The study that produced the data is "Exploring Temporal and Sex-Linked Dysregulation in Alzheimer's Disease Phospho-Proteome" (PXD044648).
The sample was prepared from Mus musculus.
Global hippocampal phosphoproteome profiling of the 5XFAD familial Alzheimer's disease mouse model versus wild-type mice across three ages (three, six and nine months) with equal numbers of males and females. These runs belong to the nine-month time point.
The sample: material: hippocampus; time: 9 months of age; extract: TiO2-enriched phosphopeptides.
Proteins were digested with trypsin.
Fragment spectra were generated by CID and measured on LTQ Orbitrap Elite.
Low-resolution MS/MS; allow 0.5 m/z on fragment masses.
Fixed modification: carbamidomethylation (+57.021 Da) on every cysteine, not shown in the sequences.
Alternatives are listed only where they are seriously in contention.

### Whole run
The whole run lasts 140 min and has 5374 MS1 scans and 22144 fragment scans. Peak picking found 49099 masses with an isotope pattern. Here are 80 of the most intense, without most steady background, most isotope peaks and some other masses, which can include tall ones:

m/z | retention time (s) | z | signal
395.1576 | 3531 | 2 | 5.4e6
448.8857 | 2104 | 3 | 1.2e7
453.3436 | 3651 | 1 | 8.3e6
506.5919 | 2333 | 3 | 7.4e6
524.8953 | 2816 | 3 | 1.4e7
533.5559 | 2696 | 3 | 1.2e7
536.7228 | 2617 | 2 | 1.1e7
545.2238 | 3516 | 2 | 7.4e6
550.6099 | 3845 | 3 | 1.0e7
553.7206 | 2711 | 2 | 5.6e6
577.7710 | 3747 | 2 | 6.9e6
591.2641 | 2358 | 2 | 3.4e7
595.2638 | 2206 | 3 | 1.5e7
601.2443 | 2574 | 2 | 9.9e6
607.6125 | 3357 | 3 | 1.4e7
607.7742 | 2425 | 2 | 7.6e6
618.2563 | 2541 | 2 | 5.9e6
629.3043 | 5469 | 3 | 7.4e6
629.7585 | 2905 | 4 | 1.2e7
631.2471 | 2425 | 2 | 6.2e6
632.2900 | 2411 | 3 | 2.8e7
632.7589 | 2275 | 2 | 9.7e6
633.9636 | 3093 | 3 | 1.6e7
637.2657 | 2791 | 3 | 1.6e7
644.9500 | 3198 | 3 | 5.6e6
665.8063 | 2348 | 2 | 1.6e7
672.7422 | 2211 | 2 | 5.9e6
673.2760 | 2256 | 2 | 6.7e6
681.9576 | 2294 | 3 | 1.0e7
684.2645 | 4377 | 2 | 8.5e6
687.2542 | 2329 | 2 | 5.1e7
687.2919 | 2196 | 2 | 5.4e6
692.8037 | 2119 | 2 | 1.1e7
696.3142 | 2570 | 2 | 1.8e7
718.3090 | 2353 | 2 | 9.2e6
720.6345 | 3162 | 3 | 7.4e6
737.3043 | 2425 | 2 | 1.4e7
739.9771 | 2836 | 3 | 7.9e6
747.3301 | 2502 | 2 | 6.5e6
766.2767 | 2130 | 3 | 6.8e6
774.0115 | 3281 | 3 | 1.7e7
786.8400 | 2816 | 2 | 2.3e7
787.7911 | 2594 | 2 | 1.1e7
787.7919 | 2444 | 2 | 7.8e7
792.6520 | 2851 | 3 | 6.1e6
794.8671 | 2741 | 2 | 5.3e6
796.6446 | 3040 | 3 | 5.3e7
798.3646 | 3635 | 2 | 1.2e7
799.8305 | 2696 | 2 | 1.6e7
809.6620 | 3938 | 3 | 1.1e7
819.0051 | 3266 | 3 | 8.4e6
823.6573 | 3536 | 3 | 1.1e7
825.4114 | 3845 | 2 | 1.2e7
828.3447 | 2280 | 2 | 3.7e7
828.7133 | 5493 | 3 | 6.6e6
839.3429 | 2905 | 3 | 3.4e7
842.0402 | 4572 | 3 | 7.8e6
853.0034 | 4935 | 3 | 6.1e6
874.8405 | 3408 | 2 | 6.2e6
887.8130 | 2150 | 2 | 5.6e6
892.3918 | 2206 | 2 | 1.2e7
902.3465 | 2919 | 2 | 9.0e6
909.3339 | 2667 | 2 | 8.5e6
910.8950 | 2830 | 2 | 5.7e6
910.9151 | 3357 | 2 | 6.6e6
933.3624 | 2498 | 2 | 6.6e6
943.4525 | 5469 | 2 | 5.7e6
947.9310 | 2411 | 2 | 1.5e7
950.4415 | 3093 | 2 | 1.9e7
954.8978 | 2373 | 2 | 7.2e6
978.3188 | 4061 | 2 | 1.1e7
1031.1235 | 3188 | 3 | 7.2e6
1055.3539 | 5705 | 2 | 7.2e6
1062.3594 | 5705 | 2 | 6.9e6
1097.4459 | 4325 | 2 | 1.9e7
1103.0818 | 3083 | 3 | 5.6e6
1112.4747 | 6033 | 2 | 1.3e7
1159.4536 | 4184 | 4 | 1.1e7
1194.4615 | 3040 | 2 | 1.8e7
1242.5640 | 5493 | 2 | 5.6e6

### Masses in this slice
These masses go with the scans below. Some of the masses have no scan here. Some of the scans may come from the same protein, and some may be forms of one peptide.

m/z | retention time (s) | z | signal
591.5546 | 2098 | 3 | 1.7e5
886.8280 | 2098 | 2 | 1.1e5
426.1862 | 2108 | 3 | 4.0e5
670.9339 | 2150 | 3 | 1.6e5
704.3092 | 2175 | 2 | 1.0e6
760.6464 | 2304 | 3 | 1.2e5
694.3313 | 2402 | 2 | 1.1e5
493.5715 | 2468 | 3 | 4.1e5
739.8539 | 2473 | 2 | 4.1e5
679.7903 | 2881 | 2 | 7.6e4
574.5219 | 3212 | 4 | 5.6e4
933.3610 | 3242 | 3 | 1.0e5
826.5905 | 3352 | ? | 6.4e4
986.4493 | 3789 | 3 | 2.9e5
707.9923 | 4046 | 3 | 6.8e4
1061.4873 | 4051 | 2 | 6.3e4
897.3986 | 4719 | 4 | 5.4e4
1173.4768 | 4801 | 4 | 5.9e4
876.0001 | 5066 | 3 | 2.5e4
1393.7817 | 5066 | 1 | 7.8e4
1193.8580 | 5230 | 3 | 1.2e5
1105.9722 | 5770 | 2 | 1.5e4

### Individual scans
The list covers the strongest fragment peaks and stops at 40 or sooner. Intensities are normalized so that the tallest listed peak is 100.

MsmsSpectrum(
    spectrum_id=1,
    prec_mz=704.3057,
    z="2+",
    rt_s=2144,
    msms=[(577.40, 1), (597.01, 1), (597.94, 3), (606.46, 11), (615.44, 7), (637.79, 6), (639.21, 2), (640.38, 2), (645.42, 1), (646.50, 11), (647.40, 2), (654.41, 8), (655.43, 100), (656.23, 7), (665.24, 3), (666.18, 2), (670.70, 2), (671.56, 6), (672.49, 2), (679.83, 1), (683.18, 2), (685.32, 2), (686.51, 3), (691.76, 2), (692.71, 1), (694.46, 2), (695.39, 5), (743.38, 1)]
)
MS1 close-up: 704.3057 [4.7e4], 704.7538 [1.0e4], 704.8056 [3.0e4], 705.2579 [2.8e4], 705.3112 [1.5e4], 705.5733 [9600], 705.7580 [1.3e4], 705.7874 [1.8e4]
First choice: SS(ph)RSS(ph)PELTRK (very low); or S(ph)SRSS(ph)PELTRK (very low); or SSRS(ph)S(ph)PELTRK (very low); or SS(ph)RS(ph)SPELTRK (very low)
Protein: Serine/arginine repetitive matrix protein 2 (Srrm2, Q8BTI8), if the peptide is right
Identified fragments for the leading candidate: 655.43 precursor-H3PO4++; 646.50 y5; 665.24 b5; 647.40 y5 isotope

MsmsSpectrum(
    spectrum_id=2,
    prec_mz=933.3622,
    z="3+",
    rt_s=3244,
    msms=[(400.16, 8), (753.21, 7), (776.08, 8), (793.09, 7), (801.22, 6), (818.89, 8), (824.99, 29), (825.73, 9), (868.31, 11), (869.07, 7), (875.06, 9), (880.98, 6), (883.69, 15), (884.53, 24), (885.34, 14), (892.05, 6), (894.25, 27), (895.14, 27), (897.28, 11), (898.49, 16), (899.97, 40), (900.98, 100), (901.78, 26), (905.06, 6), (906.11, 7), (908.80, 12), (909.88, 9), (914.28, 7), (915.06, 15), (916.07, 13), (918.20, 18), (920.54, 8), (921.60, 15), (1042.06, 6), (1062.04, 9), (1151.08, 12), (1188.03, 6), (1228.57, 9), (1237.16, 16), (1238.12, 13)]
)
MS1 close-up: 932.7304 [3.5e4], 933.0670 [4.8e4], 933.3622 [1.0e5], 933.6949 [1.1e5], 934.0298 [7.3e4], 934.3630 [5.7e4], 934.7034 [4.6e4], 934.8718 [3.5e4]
First choice: SGT(ph)PPRPGS(ph)VTNMQADECTAT(ph)PQR (very low); or SGT(ph)PPRPGSVT(ph)NMQADECTAT(ph)PQR (very low); or S(ph)GTPPRPGS(ph)VTNMQADECTAT(ph)PQR (very low); or S(ph)GTPPRPGSVT(ph)NMQADECTAT(ph)PQR (very low)
Protein: Serine/arginine repetitive matrix protein 2 (Srrm2, Q8BTI8), if the peptide is right
Identified fragments for the leading candidate: 900.98 precursor-H3PO4+++; 894.25 b17-H3PO4++; 1237.16 y21++; 1151.08 b21-H3PO4++; 1062.04 y18++; 1228.57 y10; 400.16 y3; 753.21 y6; 801.22 y13++; 1188.03 y21-H3PO4++

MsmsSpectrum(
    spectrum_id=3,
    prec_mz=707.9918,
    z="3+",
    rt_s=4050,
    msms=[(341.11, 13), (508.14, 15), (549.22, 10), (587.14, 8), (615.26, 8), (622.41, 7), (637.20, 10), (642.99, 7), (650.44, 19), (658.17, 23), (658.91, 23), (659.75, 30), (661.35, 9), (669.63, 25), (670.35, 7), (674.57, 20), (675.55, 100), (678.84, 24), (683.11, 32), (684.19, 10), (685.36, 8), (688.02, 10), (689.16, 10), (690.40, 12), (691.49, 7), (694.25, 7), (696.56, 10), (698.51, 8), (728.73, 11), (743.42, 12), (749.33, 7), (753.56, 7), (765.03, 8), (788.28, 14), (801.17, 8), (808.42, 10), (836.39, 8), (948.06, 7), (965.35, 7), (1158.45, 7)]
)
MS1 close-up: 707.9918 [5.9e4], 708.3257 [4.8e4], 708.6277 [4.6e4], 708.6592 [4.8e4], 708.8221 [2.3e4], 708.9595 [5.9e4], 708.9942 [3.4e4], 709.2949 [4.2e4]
First choice: LNETELTDLEAQQES(ph)PPK (high)
Protein: Zinc transporter ZIP10 (Slc39a10, Q6P5F6)
Identified fragments: 675.55 precursor-H3PO4+++; 508.14 y4; 341.11 y3; 743.42 b13++; 637.20 y5; 661.35 y11++; 615.26 b11++; 587.14 b5; 765.03 y6; 801.17 b7; 670.35 b12-H2O++; 948.06 y16++; 1158.45 b10

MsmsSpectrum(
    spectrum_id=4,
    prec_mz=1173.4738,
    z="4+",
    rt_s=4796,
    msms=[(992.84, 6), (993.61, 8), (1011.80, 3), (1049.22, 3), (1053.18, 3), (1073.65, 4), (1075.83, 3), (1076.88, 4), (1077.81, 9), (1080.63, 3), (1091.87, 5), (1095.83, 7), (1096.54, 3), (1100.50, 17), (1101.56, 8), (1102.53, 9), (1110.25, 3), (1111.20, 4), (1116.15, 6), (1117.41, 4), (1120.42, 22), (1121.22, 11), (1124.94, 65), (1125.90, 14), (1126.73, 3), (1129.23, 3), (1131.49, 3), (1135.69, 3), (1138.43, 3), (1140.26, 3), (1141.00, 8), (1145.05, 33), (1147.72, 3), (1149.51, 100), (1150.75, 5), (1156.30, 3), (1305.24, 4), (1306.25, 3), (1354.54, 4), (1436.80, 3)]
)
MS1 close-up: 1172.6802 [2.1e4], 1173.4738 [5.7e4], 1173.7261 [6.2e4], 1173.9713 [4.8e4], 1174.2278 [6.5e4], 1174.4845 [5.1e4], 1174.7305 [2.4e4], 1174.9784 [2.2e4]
First choice: unknown

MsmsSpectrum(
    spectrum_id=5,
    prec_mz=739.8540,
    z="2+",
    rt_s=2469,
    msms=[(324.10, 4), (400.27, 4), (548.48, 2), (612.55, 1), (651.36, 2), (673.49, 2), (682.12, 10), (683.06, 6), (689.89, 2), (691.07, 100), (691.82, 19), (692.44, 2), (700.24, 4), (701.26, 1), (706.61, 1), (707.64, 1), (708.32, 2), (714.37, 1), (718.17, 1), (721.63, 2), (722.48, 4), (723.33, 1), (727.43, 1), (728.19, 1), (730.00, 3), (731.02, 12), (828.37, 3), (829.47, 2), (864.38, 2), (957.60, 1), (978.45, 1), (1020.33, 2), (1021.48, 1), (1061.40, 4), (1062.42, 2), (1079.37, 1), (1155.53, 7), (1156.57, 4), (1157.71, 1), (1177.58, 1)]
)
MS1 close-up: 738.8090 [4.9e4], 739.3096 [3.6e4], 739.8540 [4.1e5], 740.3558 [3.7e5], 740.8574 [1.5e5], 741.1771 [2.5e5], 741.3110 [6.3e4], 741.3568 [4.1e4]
First choice: RS(ph)PTENVNTPVGK (very high)
Protein: MAP kinase-activating death domain protein (Madd, Q80U28)
Identified fragments: 691.07 precursor-H3PO4++; 731.02 precursor-H2O++; 1155.53 y11; 324.10 b2; 1156.57 y11 isotope; 400.27 y4; 1061.40 b9-H2O; 828.37 y8; 829.47 y8 isotope; 864.38 b7; 978.45 b8; 1177.58 b11-H3PO4

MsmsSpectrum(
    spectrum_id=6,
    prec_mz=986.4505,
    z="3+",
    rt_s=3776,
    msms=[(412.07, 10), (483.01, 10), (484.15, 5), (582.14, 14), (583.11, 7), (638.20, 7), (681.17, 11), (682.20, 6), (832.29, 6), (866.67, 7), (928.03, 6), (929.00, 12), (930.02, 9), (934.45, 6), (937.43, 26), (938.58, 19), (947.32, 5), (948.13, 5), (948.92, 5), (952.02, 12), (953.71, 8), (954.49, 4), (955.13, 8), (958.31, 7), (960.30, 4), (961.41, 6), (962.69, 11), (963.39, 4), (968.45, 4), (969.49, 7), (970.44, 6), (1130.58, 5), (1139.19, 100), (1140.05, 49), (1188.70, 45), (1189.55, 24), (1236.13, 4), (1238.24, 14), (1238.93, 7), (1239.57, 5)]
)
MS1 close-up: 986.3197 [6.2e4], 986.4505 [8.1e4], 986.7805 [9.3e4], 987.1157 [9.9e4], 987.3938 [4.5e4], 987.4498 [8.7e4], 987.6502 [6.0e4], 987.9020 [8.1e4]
First choice: (pyro)-QENGAVVPLQAGDGEEGPAPQPHS(ph)PPSTK (moderate); or (pyro)-QENGAVVPLQAGDGEEGPAPQPHSPPS(ph)TK (very low); or (pyro)-QENGAVVPLQAGDGEEGPAPQPHSPPST(ph)K (very low)
Protein: Proline-rich transmembrane protein 2 (Prrt2, E9PUL5)
Identified fragments for the leading candidate: 1139.19 y22++; 1188.70 y23++; 582.14 b6; 1238.24 y24++; 681.17 b7; 483.01 b5; 412.07 b4; 934.45 y18++; 832.29 y8-H3PO4; 682.20 b7 isotope; 960.30 y9-H3PO4

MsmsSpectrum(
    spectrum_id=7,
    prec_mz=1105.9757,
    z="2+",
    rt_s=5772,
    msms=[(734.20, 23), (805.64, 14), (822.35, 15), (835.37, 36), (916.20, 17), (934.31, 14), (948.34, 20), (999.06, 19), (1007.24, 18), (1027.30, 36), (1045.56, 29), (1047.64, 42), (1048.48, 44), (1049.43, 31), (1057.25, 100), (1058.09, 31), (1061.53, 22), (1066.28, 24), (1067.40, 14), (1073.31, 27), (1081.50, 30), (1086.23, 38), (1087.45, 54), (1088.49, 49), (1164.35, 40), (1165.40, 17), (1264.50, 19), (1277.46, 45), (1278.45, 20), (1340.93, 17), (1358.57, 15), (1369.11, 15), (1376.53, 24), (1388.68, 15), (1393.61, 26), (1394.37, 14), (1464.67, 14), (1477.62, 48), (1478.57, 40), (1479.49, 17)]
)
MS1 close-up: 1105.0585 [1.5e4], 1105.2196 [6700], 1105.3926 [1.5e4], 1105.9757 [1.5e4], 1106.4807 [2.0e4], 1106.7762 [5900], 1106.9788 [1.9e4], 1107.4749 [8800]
First choice: TAFDDAIAELDTLNEDSY(ph)K (low); or TAFDDAIAELDTLNEDS(ph)YK (very low)
Protein: 14-3-3 protein gamma (Ywhag, P61982)
Identified fragments for the leading candidate: 1477.62 y12; 1277.46 y10; 1047.64 b10; 1164.35 y9; 1478.57 y12 isotope; 835.37 y6; 1376.53 b13; 734.20 b7; 948.34 y7; 1278.45 y10 isotope; 1165.40 y9 isotope; 1358.57 b13-H2O; 934.31 b9

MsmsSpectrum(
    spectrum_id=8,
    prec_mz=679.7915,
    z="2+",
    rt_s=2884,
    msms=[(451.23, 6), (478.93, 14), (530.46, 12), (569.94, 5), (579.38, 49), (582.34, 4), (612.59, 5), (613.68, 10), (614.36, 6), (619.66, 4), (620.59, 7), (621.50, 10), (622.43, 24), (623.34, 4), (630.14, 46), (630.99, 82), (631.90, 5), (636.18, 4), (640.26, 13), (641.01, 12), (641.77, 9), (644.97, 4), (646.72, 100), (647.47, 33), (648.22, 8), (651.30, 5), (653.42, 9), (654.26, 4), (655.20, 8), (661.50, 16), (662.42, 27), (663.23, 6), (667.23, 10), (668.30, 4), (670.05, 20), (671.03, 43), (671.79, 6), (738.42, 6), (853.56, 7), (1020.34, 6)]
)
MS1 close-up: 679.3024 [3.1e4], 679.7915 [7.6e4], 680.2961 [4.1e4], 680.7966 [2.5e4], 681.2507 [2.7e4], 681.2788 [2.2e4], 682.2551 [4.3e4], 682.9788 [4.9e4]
First choice: NSHS(ph)DSSIYIR (high)
Protein: Calmin (Clmn, Q8C5W0)
Identified fragments: 630.99 precursor-H3PO4++; 579.38 y9++; 671.03 precursor-H2O++; 530.46 y9-H3PO4++; 621.50 b5; 853.56 y7; 451.23 y3; 738.42 y6

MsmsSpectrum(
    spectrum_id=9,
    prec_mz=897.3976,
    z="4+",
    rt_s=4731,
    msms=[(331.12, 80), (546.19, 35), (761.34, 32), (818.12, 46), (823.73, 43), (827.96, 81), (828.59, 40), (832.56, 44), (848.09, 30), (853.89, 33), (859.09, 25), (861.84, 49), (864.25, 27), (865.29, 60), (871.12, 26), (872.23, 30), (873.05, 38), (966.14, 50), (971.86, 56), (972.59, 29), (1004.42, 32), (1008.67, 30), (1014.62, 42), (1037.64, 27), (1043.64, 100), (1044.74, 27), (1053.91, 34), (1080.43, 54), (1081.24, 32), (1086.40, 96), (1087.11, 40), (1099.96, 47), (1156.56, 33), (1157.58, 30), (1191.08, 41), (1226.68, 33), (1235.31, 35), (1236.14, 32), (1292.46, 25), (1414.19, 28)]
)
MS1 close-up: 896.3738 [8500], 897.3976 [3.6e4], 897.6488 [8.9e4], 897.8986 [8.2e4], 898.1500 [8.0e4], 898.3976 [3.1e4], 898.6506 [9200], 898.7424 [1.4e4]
First choice: EMPGS(ph)NIESS(ph)PEVEERPAVLSALDQSQSQPSK (low); or EMPGSNIES(ph)S(ph)PEVEERPAVLSALDQSQSQPSK (very low); or EMPGS(ph)NIES(ph)SPEVEERPAVLSALDQSQSQPSK (very low)
Protein: Serine/arginine repetitive matrix protein 2 (Srrm2, Q8BTI8)
Identified fragments for the leading candidate: 331.12 y3; 966.14 b17-H3PO4++ or b16++; 1099.96 b19++; 828.59 y16++; 873.05 precursor-H3PO4++++; 546.19 y5; 1235.31 b22++; 1156.56 b20++; 1004.42 y9; 761.34 y7; 1292.46 b23++

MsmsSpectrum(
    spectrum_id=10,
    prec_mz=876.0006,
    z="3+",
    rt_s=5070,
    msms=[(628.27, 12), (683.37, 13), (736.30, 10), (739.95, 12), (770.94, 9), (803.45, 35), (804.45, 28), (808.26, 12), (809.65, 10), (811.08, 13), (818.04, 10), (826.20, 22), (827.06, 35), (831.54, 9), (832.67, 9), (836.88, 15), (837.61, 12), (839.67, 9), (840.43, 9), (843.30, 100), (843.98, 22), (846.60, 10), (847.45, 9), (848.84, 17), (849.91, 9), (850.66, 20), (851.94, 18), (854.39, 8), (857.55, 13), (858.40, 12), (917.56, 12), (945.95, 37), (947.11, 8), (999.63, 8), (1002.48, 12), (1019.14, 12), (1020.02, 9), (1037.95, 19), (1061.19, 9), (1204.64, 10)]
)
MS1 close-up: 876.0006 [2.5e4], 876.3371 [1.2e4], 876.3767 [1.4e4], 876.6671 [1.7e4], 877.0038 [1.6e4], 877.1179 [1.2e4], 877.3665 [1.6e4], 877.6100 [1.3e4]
First choice: AFWM(ox)AIGGDRDEIEGLS(ph)S(ph)DDEH (very high)
Protein: Alpha- and gamma-adaptin-binding protein p34 (Aagab, Q8R2R3)
Identified fragments: 843.30 precursor-H3PO4+++; 945.95 y16++; 803.45 y20+++; 1037.95 y18++; 683.37 b12++; 1002.48 y17++; 917.56 y15++; 739.95 b13++; 1019.14 y8; 1204.64 y20++; 736.30 b6; 831.54 y13++; 1020.02 y8 isotope

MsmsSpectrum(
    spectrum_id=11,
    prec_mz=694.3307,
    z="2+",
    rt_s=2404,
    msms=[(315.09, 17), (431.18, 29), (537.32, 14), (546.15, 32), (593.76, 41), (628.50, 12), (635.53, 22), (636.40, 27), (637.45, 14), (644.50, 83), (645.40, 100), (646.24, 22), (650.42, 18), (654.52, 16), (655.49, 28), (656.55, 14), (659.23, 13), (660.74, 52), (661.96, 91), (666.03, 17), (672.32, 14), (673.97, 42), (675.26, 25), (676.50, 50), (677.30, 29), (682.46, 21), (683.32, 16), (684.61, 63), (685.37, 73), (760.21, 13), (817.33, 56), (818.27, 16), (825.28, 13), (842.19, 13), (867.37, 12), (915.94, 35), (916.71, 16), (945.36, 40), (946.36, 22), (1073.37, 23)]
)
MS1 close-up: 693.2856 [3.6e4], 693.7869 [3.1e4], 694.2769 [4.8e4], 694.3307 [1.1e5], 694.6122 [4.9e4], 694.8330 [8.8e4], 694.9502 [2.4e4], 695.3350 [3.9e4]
First choice: NSLQQGDVDGAQR (very high)
Protein: Proline-rich transmembrane protein 2 (Prrt2, E9PUL5)
Identified fragments: 645.40 y6; 685.37 precursor-H2O++; 817.33 y8; 593.76 y11++; 945.36 y9; 546.15 y5; 431.18 y4; 1073.37 y10; 646.24 y6 isotope; 946.36 y9 isotope; 315.09 b3; 818.27 y8 isotope; 537.32 y10++; 825.28 b8-NH3; 842.19 b8; 760.21 y7

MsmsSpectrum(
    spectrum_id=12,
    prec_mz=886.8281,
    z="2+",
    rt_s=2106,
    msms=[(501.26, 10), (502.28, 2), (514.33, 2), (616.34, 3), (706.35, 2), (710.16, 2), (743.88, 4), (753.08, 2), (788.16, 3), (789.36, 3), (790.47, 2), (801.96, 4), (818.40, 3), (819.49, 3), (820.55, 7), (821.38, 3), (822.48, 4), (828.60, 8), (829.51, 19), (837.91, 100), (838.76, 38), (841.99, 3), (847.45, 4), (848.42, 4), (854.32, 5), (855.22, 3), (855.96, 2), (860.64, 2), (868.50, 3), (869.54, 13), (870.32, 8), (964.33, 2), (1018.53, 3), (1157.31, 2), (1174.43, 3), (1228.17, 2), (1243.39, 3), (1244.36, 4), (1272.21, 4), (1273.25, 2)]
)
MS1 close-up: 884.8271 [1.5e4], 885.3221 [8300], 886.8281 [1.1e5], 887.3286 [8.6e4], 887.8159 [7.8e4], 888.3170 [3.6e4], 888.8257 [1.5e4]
First choice: GNDS(ph)DGEAESDDPEKK (high)
Protein: Vacuolar protein sorting-associated protein 4B (Vps4b, P46467)
Identified fragments: 837.91 precursor-H3PO4++; 501.26 y4; 743.88 y13++; 1244.36 a12; 616.34 y5; 1018.53 y9; 818.40 y7; 1174.43 b12-H3PO4; 502.28 y4 isotope; 1157.31 b11

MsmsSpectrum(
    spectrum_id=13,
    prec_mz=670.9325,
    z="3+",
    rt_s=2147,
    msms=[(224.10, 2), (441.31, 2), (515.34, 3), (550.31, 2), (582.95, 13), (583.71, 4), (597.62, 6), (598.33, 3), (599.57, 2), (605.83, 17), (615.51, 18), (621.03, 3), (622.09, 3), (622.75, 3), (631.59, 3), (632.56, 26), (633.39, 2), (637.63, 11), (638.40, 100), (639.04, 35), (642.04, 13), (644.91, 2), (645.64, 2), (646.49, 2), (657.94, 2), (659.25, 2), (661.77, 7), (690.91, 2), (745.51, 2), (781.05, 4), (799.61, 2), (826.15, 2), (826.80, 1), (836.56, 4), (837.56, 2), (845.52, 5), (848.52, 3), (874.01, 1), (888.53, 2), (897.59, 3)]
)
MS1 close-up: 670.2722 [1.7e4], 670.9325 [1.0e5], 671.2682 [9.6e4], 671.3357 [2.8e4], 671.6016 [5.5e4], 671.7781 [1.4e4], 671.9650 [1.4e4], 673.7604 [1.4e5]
First choice: no confident match

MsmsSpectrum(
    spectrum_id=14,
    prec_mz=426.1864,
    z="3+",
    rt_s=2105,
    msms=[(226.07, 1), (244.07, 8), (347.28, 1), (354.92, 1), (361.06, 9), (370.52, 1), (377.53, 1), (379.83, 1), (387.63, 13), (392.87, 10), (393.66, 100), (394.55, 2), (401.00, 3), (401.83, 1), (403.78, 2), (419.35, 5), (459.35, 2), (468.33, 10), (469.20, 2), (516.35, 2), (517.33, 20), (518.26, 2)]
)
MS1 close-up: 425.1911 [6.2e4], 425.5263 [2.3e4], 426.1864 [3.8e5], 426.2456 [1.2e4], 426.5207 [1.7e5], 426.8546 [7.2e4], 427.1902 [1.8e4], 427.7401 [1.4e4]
First choice: RGS(ph)RSS(ph)IEPK (very low); or RGS(ph)RS(ph)SIEPK (very low); or RGSRS(ph)S(ph)IEPK (very low)
Protein: Serine/arginine repetitive matrix protein 2 (Srrm2, Q8BTI8)
Identified fragments for the leading candidate: 393.66 precursor-H3PO4+++; 517.33 b8++; 387.63 b6-NH3++ or b6-H2O++; 468.33 b8-H3PO4++ or y4-H2O; 244.07 y2

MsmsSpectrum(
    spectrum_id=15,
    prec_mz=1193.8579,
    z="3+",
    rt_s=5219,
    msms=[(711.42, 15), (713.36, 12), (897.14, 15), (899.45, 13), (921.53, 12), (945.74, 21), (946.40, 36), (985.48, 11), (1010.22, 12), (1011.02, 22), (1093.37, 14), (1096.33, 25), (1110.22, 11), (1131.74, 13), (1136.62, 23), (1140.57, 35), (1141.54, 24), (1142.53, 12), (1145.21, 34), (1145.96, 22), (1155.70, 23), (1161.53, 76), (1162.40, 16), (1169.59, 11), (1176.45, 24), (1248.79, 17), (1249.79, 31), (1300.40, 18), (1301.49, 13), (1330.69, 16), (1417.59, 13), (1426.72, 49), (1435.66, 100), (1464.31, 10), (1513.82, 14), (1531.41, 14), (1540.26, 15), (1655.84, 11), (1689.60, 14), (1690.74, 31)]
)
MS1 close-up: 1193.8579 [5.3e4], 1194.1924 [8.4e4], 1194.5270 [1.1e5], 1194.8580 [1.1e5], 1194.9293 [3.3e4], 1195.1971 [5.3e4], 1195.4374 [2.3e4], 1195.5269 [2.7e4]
First choice: ETAAQPLPLYDTPYEPEDEGAS(ph)PEGEGTPWPR (high)
Protein: SH2 domain-containing adapter protein F (Shf, Q8CG80)
Identified fragments: 1161.53 precursor-H3PO4+++; 1140.57 y20++; 945.74 y17++; 1300.40 b12; 1248.79 y22++; 1540.26 y27++; 897.14 y16++ or y17-H3PO4++; 1689.60 b15; 899.45 y8; 1301.49 b12 isotope; 1010.22 y18++ or y9-H2O; 713.36 y6; 921.53 b9; 1464.31 b28-H3PO4++

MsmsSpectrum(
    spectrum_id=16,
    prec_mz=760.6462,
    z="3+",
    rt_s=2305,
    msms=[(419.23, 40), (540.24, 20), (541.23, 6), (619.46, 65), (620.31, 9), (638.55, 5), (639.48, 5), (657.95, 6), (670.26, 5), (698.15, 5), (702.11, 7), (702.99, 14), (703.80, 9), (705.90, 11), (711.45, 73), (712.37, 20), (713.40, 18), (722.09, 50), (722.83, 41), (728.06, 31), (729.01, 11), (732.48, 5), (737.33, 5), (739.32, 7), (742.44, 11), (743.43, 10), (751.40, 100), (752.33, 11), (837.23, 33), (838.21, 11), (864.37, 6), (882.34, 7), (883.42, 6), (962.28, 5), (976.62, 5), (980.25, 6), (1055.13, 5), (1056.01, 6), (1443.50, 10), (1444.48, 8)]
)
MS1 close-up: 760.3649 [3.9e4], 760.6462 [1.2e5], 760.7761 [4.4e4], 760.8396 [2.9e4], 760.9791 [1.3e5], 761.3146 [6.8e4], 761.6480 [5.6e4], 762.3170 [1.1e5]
First choice: VASAESCHSEQQEPS(ph)PTAER (low)
Protein: Alpha- and gamma-adaptin-binding protein p34 (Aagab, Q8R2R3), if the peptide is right
Identified fragments: 419.23 y7++; 837.23 y7; 728.06 precursor-H3PO4+++; 838.21 y7 isotope; 1443.50 b13; 1444.48 b13 isotope; 657.95 b12++; 976.62 y16++

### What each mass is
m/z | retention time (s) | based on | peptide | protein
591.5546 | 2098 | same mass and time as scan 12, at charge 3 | GNDS(ph)DGEAESDDPEKK | Vps4b
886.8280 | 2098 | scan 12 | GNDS(ph)DGEAESDDPEKK | Vps4b
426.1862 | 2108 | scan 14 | RGS(ph)RSS(ph)IEPK (site uncertain) | Srrm2
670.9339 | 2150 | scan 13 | unassigned | -
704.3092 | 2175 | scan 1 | SS(ph)RSS(ph)PELTRK (only a guess) | Srrm2, if the peptide is right
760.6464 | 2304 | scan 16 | VASAESCHSEQQEPS(ph)PTAER (uncertain) | Aagab, if the peptide is right
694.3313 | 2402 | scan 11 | NSLQQGDVDGAQR | Prrt2
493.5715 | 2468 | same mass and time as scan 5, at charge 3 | RS(ph)PTENVNTPVGK | Madd
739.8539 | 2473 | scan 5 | RS(ph)PTENVNTPVGK | Madd
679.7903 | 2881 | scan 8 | NSHS(ph)DSSIYIR | Clmn
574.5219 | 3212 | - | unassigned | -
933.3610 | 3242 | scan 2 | SGT(ph)PPRPGS(ph)VTNMQADECTAT(ph)PQR (only a guess) | Srrm2, if the peptide is right
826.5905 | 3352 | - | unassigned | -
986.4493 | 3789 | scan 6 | (pyro)-QENGAVVPLQAGDGEEGPAPQPHS(ph)PPSTK (site uncertain) | Prrt2
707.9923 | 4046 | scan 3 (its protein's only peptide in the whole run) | LNETELTDLEAQQES(ph)PPK | Slc39a10 (rests on one peptide)
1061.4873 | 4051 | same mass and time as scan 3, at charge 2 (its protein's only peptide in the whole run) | LNETELTDLEAQQES(ph)PPK | Slc39a10 (rests on one peptide)
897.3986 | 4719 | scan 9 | EMPGS(ph)NIESS(ph)PEVEERPAVLSALDQSQSQPSK (site uncertain) | Srrm2
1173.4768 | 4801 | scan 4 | unassigned | -
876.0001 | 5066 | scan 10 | AFWM(ox)AIGGDRDEIEGLS(ph)S(ph)DDEH | Aagab
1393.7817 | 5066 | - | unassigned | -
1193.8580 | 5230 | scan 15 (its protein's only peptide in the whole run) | ETAAQPLPLYDTPYEPEDEGAS(ph)PEGEGTPWPR | Shf (rests on one peptide)
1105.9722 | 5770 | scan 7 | TAFDDAIAELDTLNEDSY(ph)K (site uncertain) | Ywhag

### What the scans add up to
- Scans 6 and 11: 2 peptides of Proline-rich transmembrane protein 2 (Prrt2, E9PUL5). These scans cover residues 185-213 and 302-314 of its 346 residues.
- Scans 9 and 14: 2 peptides of Serine/arginine repetitive matrix protein 2 (Srrm2, Q8BTI8). These scans cover residues 1221-1252 and 1626-1635 of its 2703 residues. Scans 1 and 2 may belong here too.